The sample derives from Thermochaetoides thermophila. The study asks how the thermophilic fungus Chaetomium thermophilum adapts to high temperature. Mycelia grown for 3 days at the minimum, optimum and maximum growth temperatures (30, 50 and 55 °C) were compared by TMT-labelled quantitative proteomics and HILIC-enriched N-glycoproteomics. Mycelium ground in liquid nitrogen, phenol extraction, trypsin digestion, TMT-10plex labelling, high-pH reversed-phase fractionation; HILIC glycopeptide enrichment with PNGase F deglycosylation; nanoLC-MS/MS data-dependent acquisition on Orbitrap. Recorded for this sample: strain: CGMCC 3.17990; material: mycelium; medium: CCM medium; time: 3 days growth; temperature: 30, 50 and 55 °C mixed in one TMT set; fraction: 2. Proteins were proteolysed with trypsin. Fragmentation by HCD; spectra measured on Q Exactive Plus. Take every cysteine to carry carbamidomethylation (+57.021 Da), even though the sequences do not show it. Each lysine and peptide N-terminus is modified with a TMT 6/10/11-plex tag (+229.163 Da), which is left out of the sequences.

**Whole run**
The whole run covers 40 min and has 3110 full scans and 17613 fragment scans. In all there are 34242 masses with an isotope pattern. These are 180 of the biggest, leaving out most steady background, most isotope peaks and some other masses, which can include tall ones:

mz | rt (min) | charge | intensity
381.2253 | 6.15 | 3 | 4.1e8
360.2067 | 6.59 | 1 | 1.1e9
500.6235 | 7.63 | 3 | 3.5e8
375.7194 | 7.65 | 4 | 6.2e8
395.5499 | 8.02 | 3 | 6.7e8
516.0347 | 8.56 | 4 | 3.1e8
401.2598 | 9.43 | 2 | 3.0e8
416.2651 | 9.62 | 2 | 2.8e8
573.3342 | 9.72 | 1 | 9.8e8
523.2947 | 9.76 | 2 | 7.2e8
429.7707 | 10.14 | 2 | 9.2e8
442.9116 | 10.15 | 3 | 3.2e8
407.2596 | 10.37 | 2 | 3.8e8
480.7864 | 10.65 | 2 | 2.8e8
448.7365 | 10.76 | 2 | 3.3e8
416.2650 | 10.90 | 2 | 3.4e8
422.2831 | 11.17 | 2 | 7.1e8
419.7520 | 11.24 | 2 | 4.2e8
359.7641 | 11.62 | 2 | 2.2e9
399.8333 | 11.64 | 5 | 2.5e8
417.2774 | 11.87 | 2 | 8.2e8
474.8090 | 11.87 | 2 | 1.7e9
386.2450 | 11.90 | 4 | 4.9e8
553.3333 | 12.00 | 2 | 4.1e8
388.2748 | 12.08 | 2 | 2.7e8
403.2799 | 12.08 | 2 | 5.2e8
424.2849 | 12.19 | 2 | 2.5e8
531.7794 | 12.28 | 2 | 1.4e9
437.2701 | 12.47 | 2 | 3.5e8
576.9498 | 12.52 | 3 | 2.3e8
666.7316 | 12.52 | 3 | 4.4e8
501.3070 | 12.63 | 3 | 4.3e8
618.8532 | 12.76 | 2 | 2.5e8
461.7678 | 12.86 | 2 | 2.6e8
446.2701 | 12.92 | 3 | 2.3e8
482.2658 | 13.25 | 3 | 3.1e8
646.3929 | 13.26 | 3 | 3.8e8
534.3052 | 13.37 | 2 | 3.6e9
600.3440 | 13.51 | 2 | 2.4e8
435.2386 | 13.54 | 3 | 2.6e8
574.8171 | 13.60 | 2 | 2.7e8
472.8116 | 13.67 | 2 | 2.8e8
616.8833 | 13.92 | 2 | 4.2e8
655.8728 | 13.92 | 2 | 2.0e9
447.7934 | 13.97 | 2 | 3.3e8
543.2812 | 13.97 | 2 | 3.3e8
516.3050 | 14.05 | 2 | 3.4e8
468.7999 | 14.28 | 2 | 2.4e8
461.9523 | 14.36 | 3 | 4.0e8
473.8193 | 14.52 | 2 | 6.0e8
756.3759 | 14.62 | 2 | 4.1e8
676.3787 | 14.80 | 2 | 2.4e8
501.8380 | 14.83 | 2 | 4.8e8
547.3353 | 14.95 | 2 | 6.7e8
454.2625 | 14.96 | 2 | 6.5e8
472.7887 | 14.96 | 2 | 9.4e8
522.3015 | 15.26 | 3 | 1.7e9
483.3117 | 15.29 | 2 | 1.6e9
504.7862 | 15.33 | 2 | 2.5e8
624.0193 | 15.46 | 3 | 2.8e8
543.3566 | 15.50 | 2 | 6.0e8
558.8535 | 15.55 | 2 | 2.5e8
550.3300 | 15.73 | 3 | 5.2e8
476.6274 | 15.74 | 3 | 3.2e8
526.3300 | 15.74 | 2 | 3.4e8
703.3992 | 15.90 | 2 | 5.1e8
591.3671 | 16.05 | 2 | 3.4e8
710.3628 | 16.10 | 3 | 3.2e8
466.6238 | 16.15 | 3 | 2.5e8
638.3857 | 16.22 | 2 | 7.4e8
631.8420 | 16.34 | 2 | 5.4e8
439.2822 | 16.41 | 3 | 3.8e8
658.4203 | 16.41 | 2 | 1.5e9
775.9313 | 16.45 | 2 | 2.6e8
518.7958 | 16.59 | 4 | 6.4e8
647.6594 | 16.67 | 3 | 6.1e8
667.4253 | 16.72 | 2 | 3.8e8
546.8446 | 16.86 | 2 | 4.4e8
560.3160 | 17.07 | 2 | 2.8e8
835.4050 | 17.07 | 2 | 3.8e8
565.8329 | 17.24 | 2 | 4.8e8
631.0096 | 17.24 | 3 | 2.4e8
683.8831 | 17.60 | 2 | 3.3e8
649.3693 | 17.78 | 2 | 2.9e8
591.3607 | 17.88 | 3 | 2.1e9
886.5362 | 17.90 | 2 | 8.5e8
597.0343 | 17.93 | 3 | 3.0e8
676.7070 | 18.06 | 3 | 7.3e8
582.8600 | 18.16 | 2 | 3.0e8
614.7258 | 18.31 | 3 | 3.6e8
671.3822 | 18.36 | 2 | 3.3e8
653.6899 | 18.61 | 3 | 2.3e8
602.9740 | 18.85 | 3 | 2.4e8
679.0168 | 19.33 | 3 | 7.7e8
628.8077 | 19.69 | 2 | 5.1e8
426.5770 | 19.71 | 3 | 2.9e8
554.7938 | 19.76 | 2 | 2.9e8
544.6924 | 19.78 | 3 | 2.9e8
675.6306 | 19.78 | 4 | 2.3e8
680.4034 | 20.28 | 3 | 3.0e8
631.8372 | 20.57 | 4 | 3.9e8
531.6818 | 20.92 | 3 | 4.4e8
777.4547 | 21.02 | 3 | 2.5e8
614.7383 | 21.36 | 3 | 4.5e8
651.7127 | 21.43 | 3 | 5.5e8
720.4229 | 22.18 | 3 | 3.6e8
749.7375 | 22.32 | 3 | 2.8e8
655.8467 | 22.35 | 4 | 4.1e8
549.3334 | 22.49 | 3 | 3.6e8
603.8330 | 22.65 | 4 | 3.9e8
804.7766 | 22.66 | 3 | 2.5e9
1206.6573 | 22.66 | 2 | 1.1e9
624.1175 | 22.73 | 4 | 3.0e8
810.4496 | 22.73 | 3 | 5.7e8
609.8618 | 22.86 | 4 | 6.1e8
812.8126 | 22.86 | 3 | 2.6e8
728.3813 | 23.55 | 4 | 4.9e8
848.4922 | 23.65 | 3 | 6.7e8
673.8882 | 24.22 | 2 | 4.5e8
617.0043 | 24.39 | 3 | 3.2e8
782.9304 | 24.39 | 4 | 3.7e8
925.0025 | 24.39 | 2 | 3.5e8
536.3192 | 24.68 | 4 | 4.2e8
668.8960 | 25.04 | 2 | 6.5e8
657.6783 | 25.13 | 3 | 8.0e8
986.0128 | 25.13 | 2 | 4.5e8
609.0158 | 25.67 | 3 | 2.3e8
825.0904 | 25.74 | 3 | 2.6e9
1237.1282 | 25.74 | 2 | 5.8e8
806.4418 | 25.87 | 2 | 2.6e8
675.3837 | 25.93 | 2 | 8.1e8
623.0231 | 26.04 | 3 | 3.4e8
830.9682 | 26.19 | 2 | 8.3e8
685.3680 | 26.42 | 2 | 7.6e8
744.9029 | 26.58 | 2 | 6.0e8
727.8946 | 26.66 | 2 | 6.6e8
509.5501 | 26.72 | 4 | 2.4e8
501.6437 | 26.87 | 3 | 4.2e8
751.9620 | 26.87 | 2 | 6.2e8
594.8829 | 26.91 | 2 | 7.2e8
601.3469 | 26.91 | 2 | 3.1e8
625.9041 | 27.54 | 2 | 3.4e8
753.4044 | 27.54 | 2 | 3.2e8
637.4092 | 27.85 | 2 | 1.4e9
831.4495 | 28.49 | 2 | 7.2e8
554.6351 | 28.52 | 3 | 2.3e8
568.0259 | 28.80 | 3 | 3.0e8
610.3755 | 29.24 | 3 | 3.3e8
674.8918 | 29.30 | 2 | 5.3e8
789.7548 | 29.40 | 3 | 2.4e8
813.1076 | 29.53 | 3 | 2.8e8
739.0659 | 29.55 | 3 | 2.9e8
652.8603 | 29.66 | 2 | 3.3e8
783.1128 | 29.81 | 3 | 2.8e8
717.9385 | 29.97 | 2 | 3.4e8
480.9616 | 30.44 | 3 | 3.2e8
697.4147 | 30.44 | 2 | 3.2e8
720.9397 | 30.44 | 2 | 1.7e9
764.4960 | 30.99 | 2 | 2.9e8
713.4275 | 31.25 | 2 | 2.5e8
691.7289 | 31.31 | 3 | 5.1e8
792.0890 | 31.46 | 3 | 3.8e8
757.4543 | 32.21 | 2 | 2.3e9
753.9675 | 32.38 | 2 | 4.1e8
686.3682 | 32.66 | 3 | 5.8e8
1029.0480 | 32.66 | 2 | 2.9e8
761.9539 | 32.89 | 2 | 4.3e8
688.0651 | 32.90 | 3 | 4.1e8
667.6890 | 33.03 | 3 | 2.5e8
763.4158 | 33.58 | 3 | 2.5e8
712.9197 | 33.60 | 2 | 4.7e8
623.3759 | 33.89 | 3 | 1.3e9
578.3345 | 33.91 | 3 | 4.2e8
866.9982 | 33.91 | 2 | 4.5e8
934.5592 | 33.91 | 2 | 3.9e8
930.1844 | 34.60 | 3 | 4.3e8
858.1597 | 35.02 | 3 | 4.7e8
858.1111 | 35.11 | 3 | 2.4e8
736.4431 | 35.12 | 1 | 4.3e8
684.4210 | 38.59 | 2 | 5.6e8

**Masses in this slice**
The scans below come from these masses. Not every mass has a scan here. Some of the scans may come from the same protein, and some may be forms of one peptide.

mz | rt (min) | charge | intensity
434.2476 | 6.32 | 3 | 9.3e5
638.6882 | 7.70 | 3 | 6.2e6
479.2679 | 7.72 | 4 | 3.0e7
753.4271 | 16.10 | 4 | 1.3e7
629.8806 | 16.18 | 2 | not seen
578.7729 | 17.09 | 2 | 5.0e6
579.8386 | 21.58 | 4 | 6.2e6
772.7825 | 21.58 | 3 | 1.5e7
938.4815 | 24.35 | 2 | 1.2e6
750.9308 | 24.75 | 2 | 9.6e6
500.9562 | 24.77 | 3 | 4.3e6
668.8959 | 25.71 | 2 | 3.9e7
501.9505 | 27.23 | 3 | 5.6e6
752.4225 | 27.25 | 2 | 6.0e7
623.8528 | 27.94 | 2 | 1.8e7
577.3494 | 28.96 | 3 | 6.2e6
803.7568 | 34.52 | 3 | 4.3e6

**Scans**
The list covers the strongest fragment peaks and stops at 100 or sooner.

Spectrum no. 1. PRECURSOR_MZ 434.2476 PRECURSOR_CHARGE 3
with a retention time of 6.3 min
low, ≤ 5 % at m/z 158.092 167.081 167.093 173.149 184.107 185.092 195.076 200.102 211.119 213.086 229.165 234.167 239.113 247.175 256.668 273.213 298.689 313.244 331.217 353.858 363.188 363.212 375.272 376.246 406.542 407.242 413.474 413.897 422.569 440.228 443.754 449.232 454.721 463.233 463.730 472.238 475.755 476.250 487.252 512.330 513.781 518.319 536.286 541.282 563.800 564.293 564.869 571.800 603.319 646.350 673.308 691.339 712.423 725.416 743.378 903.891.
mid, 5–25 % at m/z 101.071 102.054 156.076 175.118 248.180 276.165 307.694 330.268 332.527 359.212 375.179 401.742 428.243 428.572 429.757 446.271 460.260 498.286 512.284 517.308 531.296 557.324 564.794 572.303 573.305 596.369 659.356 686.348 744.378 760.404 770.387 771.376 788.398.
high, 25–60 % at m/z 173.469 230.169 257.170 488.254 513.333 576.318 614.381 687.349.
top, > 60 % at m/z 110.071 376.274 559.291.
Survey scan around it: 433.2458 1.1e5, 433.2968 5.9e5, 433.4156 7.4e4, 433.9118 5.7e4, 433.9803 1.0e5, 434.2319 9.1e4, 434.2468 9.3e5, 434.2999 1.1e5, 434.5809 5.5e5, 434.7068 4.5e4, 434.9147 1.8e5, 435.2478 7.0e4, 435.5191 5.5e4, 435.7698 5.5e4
Best match: EEAQTHK, 0.99
Protein: Core Histone H2A/H2B/H3 domain-containing protein (CTHT_0022520, G0S4E4, Chaetomium thermophilum)
Matched peaks:
mz,ion
376.274,y1
513.333,y2
257.170,y2^2
614.381,y3
307.694,y3^2
407.242,y5^2
359.212,b1
488.254,b2
559.291,b3
687.349,b4
788.398,b5
463.233,b6^2
596.369,y3-H2O
298.689,y3-H2O^2
725.416,y4-NH3
363.212,y4-NH3^2
541.282,b3-H2O
770.387,b5-H2O
771.376,b5-NH3
454.721,b6-NH3^2
331.217,a1
460.260,a2
531.296,a3
659.356,a4
760.404,a5
428.243,parent-H2O^3
428.572,parent-NH3^3
200.102,int AQ
211.119,int TH-CO
239.113,int TH
101.071,imm. Q
102.054,imm. E
110.071,imm. H
230.169,intact tag

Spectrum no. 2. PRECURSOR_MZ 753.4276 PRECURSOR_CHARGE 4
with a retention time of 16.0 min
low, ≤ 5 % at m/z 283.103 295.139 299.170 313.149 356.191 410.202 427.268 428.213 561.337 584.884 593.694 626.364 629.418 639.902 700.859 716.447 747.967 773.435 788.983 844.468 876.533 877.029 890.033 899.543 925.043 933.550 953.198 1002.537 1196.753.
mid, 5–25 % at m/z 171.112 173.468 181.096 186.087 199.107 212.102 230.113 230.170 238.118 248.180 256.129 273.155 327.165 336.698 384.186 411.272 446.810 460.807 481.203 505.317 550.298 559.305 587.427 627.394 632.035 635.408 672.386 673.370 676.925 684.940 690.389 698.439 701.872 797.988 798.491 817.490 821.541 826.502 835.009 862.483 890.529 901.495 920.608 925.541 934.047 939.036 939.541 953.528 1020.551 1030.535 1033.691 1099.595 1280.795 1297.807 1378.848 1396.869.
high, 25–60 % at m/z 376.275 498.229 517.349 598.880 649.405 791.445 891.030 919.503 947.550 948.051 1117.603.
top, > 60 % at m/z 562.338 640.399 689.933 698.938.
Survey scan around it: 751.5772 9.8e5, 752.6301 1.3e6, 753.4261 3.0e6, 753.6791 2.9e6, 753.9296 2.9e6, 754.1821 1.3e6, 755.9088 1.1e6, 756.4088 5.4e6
Best match: KPHVLYTVPTGQNPTGATQGEK, 0.99
Protein: aromatic-amino-acid transaminase (CTHT_0057710, G0SCM0, Chaetomium thermophilum)
Matched peaks:
mz,ion
376.275,y1
505.317,y2
562.338,y3
791.445,y5
862.483,y6
919.503,y7
1020.551,y8
1117.603,y9
559.305,y9^2
587.427,b1
821.541,b3
411.272,b3^2
920.608,b4
460.807,b4^2
1033.691,b5
517.349,b5^2
1196.753,b6
598.880,b6^2
1297.807,b7
649.405,b7^2
1396.869,b8
698.938,b8^2
797.988,b10^2
826.502,b11^2
890.529,b12^2
947.550,b13^2
632.035,b13^3
672.386,y4-H2O
673.370,y4-NH3
336.698,y4-H2O^2
773.435,y5-H2O
844.468,y6-H2O
901.495,y7-H2O
1002.537,y8-H2O
1099.595,y9-H2O
550.298,y9-H2O^2
640.399,b7-H2O^2
1378.848,b8-H2O
689.933,b8-H2O^2
788.983,b10-H2O^2
817.490,b11-H2O^2
939.036,b13-NH3^2
171.112,int PT-CO
181.096,int PT-H2O
186.087,int GQ
199.107,int PT
212.102,int NP
230.113,int TQ
238.118,int PTG-H2O
256.129,int PTG
295.139,int NPT-H2O
313.149,int NPT
327.165,int PTGA
384.186,int PTGQ
428.213,int PTGAT
498.229,int PTGQN
230.170,intact tag
798.491,b10^2 iso1
891.030,b12^2 iso1
939.541,b13-NH3^2 iso1
948.051,b13^2 iso1

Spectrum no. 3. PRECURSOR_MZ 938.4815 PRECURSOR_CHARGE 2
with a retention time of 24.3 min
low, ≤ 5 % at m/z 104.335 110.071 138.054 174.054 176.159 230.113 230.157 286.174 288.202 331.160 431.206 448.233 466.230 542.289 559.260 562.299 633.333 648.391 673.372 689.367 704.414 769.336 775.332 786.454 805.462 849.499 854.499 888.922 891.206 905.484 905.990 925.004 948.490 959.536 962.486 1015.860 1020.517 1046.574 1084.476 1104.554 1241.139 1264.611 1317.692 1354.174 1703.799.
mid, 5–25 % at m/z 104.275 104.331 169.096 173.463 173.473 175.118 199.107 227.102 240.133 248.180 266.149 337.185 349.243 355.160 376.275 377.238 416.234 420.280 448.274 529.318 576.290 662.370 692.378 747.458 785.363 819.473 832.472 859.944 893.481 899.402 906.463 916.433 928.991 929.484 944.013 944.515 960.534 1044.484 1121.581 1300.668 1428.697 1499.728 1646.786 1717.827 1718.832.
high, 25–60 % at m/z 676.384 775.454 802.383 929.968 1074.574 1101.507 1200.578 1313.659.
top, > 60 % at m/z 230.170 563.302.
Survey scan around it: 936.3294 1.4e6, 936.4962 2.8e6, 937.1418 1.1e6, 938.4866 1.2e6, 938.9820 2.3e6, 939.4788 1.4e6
Best match: FADIVGQNPEQCIR, 0.99
Protein: Programmed cell death protein 2 C-terminal domain-containing protein (CTHT_0019110, G0S2Z8, Chaetomium thermophilum)
Matched peaks:
mz,ion
175.118,y1
288.202,y2
448.233,y3
576.290,y4
802.383,y6
916.433,y7
1044.484,y8
1101.507,y9
1200.578,y10
1313.659,y11
1428.697,y12
1499.728,y13
377.238,b1
448.274,b2
563.302,b3
676.384,b4
775.454,b5
832.472,b6
960.534,b7
1074.574,b8
1300.668,b10
431.206,y3-NH3
559.260,y4-NH3
785.363,y6-NH3
899.402,y7-NH3
1084.476,y9-NH3
349.243,a1
420.280,a2
648.391,a4
747.458,a5
1046.574,a8
929.484,parent-H2O^2
929.968,parent-NH3^2
199.107,int PE-CO
227.102,int PE
355.160,int PEQ
230.170,intact tag

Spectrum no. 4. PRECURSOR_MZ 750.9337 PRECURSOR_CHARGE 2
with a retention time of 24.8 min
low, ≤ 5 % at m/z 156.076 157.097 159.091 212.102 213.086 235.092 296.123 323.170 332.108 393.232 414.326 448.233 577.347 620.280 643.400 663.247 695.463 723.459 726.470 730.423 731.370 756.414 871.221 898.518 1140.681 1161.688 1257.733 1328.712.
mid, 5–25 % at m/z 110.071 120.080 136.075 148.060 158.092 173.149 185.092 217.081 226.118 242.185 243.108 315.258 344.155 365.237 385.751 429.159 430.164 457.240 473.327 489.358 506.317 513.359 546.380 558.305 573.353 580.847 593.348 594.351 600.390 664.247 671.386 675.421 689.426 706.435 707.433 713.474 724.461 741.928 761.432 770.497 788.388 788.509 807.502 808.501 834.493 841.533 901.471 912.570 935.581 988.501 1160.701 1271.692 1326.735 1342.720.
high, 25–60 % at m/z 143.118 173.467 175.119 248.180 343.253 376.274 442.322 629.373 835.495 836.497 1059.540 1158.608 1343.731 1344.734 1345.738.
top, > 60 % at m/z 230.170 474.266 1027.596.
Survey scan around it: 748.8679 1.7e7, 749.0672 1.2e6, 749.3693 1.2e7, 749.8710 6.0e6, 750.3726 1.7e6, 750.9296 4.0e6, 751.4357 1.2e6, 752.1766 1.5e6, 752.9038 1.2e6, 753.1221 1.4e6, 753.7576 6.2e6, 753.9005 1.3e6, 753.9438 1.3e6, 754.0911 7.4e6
Best match: LVASLGAADIGER, 0.99
Protein: TOG domain-containing protein (CTHT_0003510, G0RZM7, Chaetomium thermophilum)
Matched peaks:
mz,ion
175.119,y1
474.266,y4
731.370,y7
788.388,y8
901.471,y9
988.501,y10
1059.540,y11
1158.608,y12
343.253,b1
442.322,b2
513.359,b3
600.390,b4
713.474,b5
770.497,b6
841.533,b7
912.570,b8
1027.596,b9
1140.681,b10
1326.735,b12
158.092,y1-NH3
344.155,y3-NH3
457.240,y4-NH3
695.463,b5-H2O
315.258,a1
414.326,a2
741.928,parent-H2O^2
230.170,intact tag

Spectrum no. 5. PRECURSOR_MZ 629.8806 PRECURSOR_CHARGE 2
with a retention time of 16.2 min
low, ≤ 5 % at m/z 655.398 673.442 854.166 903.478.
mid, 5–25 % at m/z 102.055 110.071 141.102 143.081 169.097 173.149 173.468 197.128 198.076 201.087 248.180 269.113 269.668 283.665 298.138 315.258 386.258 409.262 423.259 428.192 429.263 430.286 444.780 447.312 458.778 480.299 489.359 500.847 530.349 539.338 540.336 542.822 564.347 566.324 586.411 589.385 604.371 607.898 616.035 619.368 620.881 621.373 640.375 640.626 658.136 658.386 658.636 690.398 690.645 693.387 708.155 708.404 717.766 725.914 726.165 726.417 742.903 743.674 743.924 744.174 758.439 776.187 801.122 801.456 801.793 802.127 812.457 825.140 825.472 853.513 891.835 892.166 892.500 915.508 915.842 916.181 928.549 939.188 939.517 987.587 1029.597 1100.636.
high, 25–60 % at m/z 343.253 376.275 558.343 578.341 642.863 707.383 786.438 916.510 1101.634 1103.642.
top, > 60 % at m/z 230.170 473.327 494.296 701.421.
Best match: LSQPMPK, 0.99
Protein: TOG domain-containing protein (CTHT_0003510, G0RZM7, Chaetomium thermophilum)
Matched peaks:
mz,ion
376.275,y1
473.327,y2
604.371,y3
701.421,y4
916.510,y6
343.253,b1
430.286,b2
558.343,b3
655.398,b4
786.438,b5
812.457,y5-NH3
540.336,b3-H2O
315.258,a1
530.349,a3
758.439,a5
620.881,parent-H2O^2
621.373,parent-NH3^2
230.170,intact tag

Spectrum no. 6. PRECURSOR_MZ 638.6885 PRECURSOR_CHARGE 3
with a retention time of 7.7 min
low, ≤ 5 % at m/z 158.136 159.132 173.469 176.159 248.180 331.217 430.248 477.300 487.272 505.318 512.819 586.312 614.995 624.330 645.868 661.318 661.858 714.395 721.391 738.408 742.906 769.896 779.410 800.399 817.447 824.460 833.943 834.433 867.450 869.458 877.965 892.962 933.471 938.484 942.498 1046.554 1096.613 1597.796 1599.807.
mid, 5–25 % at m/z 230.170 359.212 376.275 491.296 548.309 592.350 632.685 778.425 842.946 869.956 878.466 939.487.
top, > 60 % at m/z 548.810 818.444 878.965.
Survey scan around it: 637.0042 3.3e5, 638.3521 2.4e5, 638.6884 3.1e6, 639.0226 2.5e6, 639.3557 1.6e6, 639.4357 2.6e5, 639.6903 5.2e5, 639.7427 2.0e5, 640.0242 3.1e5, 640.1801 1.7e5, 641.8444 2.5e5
Best match: EAGHKDPESEK, 0.99
Protein: AB hydrolase-1 domain-containing protein (CTHT_0024670, G0S5L4, Chaetomium thermophilum)
Matched peaks:
mz,ion
376.275,y1
505.318,y2
592.350,y3
721.391,y4
818.444,y5
933.471,y6
645.868,y7^2
714.395,y8^2
742.906,y9^2
778.425,y10^2
359.212,b1
430.248,b2
487.272,b3
624.330,b4
491.296,b5^2
1096.613,b6
548.810,b6^2
661.858,b8^2
769.896,b10^2
331.217,a1
632.685,parent-H2O^3
230.170,intact tag

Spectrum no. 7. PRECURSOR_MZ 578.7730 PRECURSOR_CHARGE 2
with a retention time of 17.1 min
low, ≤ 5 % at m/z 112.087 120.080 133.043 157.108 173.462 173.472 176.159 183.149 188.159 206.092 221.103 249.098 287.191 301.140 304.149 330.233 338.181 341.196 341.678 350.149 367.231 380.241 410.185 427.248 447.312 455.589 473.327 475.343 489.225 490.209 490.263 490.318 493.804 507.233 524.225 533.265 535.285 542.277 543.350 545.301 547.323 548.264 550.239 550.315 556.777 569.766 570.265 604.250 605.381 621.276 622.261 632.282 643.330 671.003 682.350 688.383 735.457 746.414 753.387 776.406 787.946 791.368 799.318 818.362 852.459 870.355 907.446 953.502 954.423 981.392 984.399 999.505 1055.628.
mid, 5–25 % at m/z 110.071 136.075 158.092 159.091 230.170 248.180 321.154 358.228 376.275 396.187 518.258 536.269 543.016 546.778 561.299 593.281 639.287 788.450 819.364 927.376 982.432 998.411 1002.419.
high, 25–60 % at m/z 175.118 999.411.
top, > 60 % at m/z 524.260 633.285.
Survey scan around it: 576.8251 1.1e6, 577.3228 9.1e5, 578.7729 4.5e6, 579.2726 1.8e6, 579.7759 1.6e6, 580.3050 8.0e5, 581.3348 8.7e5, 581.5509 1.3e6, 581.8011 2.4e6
Best match: GACN[+0.9840]WYR, 0.99
Protein: AB hydrolase-1 domain-containing protein (CTHT_0024670, G0S5L4, Chaetomium thermophilum)
Matched peaks:
mz,ion
175.118,y1
338.181,y2
524.260,y3
639.287,y4
799.318,y5
870.355,y6
287.191,b1
358.228,b2
518.258,b3
633.285,b4
819.364,b5
982.432,b6
157.108,y1-H2O
158.092,y1-NH3
321.154,y2-NH3
507.233,y3-NH3
621.276,y4-H2O
622.261,y4-NH3
330.233,a2
490.263,a3
791.368,a5
569.766,parent-H2O^2
570.265,parent-NH3^2
350.149,int WY
112.087,imm. R-NH3
133.043,imm. C(cam)
136.075,imm. Y
159.091,imm. W
230.170,intact tag

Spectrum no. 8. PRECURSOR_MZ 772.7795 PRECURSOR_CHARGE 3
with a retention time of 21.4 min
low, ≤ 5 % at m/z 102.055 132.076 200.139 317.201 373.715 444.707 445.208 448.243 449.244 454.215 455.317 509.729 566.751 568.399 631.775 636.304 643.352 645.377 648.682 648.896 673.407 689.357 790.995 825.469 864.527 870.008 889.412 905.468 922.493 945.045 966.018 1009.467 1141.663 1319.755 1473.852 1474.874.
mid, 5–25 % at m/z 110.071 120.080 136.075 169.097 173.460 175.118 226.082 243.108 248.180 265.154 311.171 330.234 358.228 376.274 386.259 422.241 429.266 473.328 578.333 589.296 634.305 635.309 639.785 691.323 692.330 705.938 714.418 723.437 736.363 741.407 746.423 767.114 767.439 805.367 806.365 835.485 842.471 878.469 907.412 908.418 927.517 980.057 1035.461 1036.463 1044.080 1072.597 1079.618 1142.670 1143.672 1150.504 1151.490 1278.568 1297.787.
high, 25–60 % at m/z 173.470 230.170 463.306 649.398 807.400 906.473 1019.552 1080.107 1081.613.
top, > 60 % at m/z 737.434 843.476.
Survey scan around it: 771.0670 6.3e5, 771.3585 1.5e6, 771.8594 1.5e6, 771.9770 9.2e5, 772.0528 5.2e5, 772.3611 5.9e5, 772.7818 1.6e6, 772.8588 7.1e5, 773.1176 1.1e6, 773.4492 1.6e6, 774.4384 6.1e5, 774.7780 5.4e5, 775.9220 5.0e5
Best match: QACFAVLPKPPADSK, 0.99
Protein: Amidophosphoribosyltransferase (CTHT_0062440, G0SE51, Chaetomium thermophilum)
Matched peaks:
mz,ion
376.274,y1
463.306,y2
578.333,y3
746.423,y5
373.715,y5^2
843.476,y6
422.241,y6^2
1297.787,y8
649.398,y8^2
705.938,y9^2
790.995,y11^2
864.527,y12^2
980.057,y14^2
358.228,b1
429.266,b2
589.296,b3
736.363,b4
807.400,b5
906.473,b6
1019.552,b7
1473.852,b9
737.434,b9^2
870.008,b12^2
927.517,b13^2
825.469,y6-H2O
330.234,a1
878.469,a6
169.097,int PA
455.317,int PK
568.399,int LPK
835.485,int PKPPAD
120.080,imm. F
230.170,intact tag
Another precursor seems to contribute: SMGEGNTENQFV, 2+, precursor 771.36. Ions: y2 265.154, b2 448.243, b4 634.305, b5 691.323, b6 805.367, b8 1035.461

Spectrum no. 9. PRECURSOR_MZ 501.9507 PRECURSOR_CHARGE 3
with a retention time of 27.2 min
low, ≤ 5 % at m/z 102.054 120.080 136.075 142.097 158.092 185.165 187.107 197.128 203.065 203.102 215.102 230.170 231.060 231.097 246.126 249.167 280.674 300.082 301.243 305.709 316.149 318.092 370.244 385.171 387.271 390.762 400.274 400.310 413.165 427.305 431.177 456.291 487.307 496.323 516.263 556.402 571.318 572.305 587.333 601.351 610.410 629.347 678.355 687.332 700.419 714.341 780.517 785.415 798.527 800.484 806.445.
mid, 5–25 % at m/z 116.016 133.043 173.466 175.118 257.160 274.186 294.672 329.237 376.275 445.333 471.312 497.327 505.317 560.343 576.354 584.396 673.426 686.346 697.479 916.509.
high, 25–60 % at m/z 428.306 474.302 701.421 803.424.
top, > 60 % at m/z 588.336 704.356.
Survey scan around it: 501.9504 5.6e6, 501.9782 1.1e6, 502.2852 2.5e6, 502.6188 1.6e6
Best match: VVCLVDDSIVR, 0.99
Protein: Amidophosphoribosyltransferase (CTHT_0062440, G0SE51, Chaetomium thermophilum)
Matched peaks:
mz,ion
175.118,y1
274.186,y2
387.271,y3
474.302,y4
704.356,y6
803.424,y7
916.509,y8
329.237,b1
428.306,b2
588.336,b3
701.421,b4
800.484,b5
158.092,y1-NH3
257.160,y2-NH3
370.244,y3-NH3
456.291,y4-H2O
571.318,y5-H2O
572.305,y5-NH3
686.346,y6-H2O
687.332,y6-NH3
785.415,y7-H2O
301.243,a1
400.310,a2
560.343,a3
673.426,a4
187.107,int VD-CO
203.065,int DS
215.102,int VD
231.060,int DD
300.082,int DDS-H2O
316.149,int DSI
318.092,int DDS
431.177,int DDSI
133.043,imm. C(cam)
230.170,intact tag
Another precursor seems to contribute: VAAILTEAEK, 3+, precursor 501.64. Ions: y1 376.275, b2 400.274, b3 471.312, y2 505.317, y3 576.354, b4 584.396, b5 697.479, b6 798.527, y5 806.445

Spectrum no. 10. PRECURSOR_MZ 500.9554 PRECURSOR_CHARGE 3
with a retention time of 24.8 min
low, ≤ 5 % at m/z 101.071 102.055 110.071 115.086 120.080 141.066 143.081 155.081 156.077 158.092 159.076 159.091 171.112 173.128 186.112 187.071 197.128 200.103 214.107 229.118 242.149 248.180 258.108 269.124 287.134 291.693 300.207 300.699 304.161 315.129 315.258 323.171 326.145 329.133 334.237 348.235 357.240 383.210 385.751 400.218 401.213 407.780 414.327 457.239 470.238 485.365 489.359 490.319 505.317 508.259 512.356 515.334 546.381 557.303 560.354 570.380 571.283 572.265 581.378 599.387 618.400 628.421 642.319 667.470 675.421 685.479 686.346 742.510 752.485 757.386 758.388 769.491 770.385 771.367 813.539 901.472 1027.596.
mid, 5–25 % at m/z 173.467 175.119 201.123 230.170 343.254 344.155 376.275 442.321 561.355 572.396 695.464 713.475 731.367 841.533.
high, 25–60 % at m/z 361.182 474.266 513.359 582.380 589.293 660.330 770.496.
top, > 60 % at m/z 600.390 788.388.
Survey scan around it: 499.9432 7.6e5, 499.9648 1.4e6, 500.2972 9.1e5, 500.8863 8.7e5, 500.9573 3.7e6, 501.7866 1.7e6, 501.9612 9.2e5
The same neutral mass as scan 4, at another charge and at about the same time. The peaks in common include scan 4's b6, b7, b9, y1, y4, y7, y8 and y9.
Best match: LVASLGAADIGER, 0.99
Protein: TOG domain-containing protein (CTHT_0003510, G0RZM7, Chaetomium thermophilum)
Matched peaks:
mz,ion
175.119,y1
304.161,y2
361.182,y3
474.266,y4
589.293,y5
660.330,y6
731.367,y7
788.388,y8
901.472,y9
343.254,b1
442.321,b2
513.359,b3
600.390,b4
713.475,b5
770.496,b6
841.533,b7
1027.596,b9
158.092,y1-NH3
287.134,y2-NH3
344.155,y3-NH3
457.239,y4-NH3
571.283,y5-H2O
572.265,y5-NH3
642.319,y6-H2O
770.385,y8-H2O
771.367,y8-NH3
582.380,b4-H2O
695.464,b5-H2O
752.485,b6-H2O
315.258,a1
414.327,a2
485.365,a3
572.396,a4
685.479,a5
813.539,a7
115.086,int AA-CO
141.066,int AS-H2O
143.081,int AA
159.076,int AS
171.112,int VA
173.128,int SL-CO
187.071,int AD
200.103,int GAA
201.123,int SL
229.118,int DI
242.149,int LGA
258.108,int AAD
315.129,int GAAD
102.055,imm. E
230.170,intact tag

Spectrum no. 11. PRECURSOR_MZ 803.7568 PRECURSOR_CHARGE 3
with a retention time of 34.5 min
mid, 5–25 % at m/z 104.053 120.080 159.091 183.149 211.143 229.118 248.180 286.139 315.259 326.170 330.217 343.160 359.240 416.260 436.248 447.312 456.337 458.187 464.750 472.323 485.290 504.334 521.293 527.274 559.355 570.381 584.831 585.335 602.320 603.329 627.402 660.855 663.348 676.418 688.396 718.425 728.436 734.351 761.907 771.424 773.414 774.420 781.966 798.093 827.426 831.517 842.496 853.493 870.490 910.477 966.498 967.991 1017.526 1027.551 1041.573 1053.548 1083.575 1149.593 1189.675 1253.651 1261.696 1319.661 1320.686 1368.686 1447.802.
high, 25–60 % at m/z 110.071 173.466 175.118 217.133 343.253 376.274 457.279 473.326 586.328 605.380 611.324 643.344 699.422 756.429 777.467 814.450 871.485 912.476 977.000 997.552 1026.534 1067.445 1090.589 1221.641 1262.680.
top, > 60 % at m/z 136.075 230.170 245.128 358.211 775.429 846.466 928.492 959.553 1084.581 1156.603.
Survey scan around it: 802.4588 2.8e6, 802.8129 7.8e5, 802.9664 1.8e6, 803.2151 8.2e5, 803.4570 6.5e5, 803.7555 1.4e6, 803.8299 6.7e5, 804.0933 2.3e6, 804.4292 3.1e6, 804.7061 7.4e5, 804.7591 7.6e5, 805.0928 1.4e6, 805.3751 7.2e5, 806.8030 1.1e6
Best match: PSATIDGGIDYMLASESIALR, 0.99
Protein: Amidophosphoribosyltransferase (CTHT_0062440, G0SE51, Chaetomium thermophilum)
Matched peaks:
mz,ion
175.118,y1
359.240,y3
472.323,y4
559.355,y5
688.396,y6
775.429,y7
846.466,y8
959.553,y9
1090.589,y10
1253.651,y11
1368.686,y12
485.290,b3
699.422,b5
814.450,b6
928.492,b8
1041.573,b9
1156.603,b10
1319.661,b11
910.477,b8-H2O
286.139,int IDG
343.160,int IDGG
104.053,imm. M
136.075,imm. Y
230.170,intact tag

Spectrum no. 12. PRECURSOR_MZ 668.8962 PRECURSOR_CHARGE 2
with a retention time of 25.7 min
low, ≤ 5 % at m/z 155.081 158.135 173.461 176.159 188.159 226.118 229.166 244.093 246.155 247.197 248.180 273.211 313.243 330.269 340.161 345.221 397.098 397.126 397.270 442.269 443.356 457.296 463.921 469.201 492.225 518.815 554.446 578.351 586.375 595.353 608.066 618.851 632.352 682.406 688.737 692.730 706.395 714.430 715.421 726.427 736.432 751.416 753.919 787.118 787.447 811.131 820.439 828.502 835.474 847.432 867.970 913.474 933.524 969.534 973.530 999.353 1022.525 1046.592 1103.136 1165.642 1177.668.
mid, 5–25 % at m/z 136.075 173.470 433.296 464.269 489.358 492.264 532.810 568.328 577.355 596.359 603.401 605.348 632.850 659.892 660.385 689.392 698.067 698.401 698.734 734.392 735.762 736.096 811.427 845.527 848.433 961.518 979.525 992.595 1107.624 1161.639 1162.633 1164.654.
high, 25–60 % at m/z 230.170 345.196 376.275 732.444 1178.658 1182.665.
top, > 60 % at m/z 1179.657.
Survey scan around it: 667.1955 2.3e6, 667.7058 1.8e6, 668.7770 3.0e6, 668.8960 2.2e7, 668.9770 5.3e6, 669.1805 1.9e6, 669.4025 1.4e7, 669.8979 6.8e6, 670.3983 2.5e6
Best match: DFIENLK, 0.99
Protein: AB hydrolase-1 domain-containing protein (CTHT_0024670, G0S5L4, Chaetomium thermophilum)
Matched peaks:
mz,ion
376.275,y1
489.358,y2
603.401,y3
732.444,y4
845.527,y5
992.595,y6
345.196,b1
492.264,b2
605.348,b3
734.392,b4
848.433,b5
961.518,b6
586.375,y3-NH3
714.430,y4-H2O
715.421,y4-NH3
828.502,y5-NH3
464.269,a2
577.355,a3
706.395,a4
820.439,a5
933.524,a6
659.892,parent-H2O^2
660.385,parent-NH3^2
230.170,intact tag

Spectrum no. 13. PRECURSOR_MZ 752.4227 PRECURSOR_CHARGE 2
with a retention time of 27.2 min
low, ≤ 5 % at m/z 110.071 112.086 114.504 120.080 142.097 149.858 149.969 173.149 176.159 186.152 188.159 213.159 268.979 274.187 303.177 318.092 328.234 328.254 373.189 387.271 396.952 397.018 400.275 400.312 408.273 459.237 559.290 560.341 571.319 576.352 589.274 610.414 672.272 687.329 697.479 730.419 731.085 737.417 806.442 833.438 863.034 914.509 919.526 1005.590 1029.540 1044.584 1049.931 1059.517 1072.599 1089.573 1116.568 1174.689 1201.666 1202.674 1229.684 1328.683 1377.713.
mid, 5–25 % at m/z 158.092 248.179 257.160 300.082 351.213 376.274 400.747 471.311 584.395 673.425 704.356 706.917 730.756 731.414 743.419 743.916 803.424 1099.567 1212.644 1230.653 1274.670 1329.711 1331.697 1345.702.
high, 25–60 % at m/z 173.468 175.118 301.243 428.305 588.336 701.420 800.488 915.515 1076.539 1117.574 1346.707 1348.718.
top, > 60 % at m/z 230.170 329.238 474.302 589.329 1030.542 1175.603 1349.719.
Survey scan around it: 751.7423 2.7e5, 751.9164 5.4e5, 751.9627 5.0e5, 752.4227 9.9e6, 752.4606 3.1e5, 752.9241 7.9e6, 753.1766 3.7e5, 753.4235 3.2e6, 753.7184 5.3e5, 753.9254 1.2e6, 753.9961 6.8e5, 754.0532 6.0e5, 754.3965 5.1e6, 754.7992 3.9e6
The same neutral mass as scan 9, at another charge and at about the same time. The peaks in common include that scan's b4, b5, y1, y2, y3, y4, y6 and y7.
Best match: VVCLVDDSIVR, 0.99
Protein: Amidophosphoribosyltransferase (CTHT_0062440, G0SE51, Chaetomium thermophilum)
Matched peaks:
mz,ion
175.118,y1
274.187,y2
387.271,y3
474.302,y4
589.329,y5
704.356,y6
803.424,y7
1076.539,y9
1175.603,y10
329.238,b1
428.305,b2
588.336,b3
701.420,b4
800.488,b5
915.515,b6
1030.542,b7
1117.574,b8
1230.653,b9
158.092,y1-NH3
257.160,y2-NH3
571.319,y5-H2O
687.329,y6-NH3
1059.517,y9-NH3
1099.567,b8-H2O
1212.644,b9-H2O
301.243,a1
400.312,a2
560.341,a3
673.425,a4
1089.573,a8
743.419,parent-H2O^2
743.916,parent-NH3^2
213.159,int LV
300.082,int DDS-H2O
318.092,int DDS
373.189,int VCL
112.086,imm. R-NH3
230.170,intact tag
Another precursor seems to contribute: VAAILTEAEK, 2+, precursor 751.96. Ions: y1 376.274, b2 400.275, b3 471.311, y3 576.352, b4 584.395, b5 697.479, y5 806.442, y6 919.526, y9 1174.689

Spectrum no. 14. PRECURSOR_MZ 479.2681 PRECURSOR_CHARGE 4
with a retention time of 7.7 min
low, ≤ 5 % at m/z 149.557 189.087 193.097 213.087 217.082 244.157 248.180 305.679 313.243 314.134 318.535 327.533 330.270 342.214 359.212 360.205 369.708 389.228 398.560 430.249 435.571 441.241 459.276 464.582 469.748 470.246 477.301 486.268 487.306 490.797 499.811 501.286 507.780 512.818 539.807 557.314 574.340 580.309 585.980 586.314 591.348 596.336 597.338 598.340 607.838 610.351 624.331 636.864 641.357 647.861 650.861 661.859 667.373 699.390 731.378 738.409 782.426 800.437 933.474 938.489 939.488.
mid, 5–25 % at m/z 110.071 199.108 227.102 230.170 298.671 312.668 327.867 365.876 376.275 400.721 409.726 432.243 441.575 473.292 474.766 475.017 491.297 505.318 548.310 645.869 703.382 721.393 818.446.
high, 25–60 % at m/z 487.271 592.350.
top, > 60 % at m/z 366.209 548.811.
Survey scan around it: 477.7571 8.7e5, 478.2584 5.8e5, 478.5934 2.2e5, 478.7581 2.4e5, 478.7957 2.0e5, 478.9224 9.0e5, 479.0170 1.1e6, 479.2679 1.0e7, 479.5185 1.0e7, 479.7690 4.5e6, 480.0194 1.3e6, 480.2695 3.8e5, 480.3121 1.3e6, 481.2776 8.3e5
The same neutral mass as scan 6, at another charge and at about the same time. Shared peaks include that scan's b8^2, y1, y2, y3, y4, y5, y6 and y7^2.
Best match: EAGHKDPESEK, 0.99
Protein: AB hydrolase-1 domain-containing protein (CTHT_0024670, G0S5L4, Chaetomium thermophilum)
Matched peaks:
mz,ion
376.275,y1
505.318,y2
592.350,y3
721.393,y4
818.446,y5
409.726,y5^2
933.474,y6
645.869,y7^2
359.212,b1
430.249,b2
487.271,b3
624.331,b4
312.668,b4^2
491.297,b5^2
327.867,b5^3
548.811,b6^2
366.209,b6^3
597.338,b7^2
398.560,b7^3
661.859,b8^2
441.575,b8^3
487.306,y2-H2O
244.157,y2-H2O^2
574.340,y3-H2O
703.382,y4-H2O
800.437,y5-H2O
400.721,y5-H2O^2
636.864,y7-H2O^2
539.807,b6-H2O^2
459.276,a3
596.336,a4
474.766,parent-H2O^4
475.017,parent-NH3^4
189.087,int ES-CO
199.108,int PE-CO
213.087,int DP
217.082,int ES
227.102,int PE
314.134,int PES
473.292,int KD
610.351,int HKD
667.373,int GHKD
699.390,int KDPE
110.071,imm. H
230.170,intact tag

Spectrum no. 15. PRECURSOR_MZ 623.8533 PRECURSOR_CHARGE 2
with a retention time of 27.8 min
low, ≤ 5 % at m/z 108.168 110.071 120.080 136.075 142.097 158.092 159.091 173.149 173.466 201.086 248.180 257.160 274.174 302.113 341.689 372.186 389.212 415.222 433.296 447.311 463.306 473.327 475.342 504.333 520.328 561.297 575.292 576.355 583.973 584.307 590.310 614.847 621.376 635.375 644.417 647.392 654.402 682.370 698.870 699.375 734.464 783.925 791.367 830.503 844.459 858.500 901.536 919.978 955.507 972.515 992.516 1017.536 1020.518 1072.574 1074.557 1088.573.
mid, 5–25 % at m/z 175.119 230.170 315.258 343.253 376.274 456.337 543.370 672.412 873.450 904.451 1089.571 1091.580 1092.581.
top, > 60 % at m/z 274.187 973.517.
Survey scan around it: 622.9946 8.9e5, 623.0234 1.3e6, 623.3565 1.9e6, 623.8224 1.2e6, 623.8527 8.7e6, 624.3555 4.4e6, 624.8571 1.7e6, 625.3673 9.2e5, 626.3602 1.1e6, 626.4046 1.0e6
Best match: ILSEWDVR, 0.99
Protein: aromatic-amino-acid transaminase (CTHT_0057710, G0SCM0, Chaetomium thermophilum)
Matched peaks:
mz,ion
175.119,y1
274.187,y2
389.212,y3
575.292,y4
791.367,y6
904.451,y7
343.253,b1
456.337,b2
543.370,b3
672.412,b4
973.517,b6
158.092,y1-NH3
257.160,y2-NH3
372.186,y3-NH3
654.402,b4-H2O
955.507,b6-H2O
315.258,a1
644.417,a4
614.847,parent-H2O^2
302.113,int WD
159.091,imm. W
230.170,intact tag

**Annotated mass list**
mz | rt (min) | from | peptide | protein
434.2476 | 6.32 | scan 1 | EEAQTHK | Core Histone H2A/H2B/H3 domain-containing protein (G0S4E4)
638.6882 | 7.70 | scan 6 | EAGHKDPESEK | AB hydrolase-1 domain-containing protein (G0S5L4)
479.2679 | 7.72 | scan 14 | EAGHKDPESEK | AB hydrolase-1 domain-containing protein (G0S5L4)
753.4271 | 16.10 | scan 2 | KPHVLYTVPTGQNPTGATQGEK | aromatic-amino-acid transaminase (G0SCM0)
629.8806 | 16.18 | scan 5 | LSQPMPK | TOG domain-containing protein (G0RZM7)
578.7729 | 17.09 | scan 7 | GACN[+0.9840]WYR | AB hydrolase-1 domain-containing protein (G0S5L4)
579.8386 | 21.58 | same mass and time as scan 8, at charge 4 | QACFAVLPKPPADSK | Amidophosphoribosyltransferase (G0SE51)
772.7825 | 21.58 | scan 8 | QACFAVLPKPPADSK | Amidophosphoribosyltransferase (G0SE51)
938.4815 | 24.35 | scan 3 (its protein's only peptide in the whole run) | FADIVGQNPEQCIR | Programmed cell death protein 2 C-terminal domain-containing protein (G0S2Z8) (rests on one peptide)
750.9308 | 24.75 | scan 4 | LVASLGAADIGER | TOG domain-containing protein (G0RZM7)
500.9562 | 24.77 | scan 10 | LVASLGAADIGER | TOG domain-containing protein (G0RZM7)
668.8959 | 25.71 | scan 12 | DFIENLK | AB hydrolase-1 domain-containing protein (G0S5L4)
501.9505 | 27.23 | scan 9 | VVCLVDDSIVR | Amidophosphoribosyltransferase (G0SE51)
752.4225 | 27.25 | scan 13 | VVCLVDDSIVR | Amidophosphoribosyltransferase (G0SE51)
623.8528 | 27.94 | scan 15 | ILSEWDVR | aromatic-amino-acid transaminase (G0SCM0)
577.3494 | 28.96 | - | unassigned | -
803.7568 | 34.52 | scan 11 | PSATIDGGIDYMLASESIALR | Amidophosphoribosyltransferase (G0SE51)

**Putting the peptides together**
- Scans 2 and 15: 2 peptides of aromatic-amino-acid transaminase (CTHT_0057710, G0SCM0, Chaetomium thermophilum). These scans cover residues 328-335 and 340-361 of its 607 residues.
- Scans 4, 5 and 10: 2 peptides of TOG domain-containing protein (CTHT_0003510, G0RZM7, Chaetomium thermophilum). These scans cover residues 369-375 and 778-790 of its 1204 residues.
- Scans 6, 7, 12 and 14: 3 peptides of AB hydrolase-1 domain-containing protein (CTHT_0024670, G0S5L4, Chaetomium thermophilum). These scans cover residues 174-184, 331-337 and 382-388 of its 428 residues.
- Scans 8, 9, 11 and 13: 3 peptides of Amidophosphoribosyltransferase (CTHT_0062440, G0SE51, Chaetomium thermophilum). These scans cover residues 202-222, 372-382 and 455-469 of its 576 residues.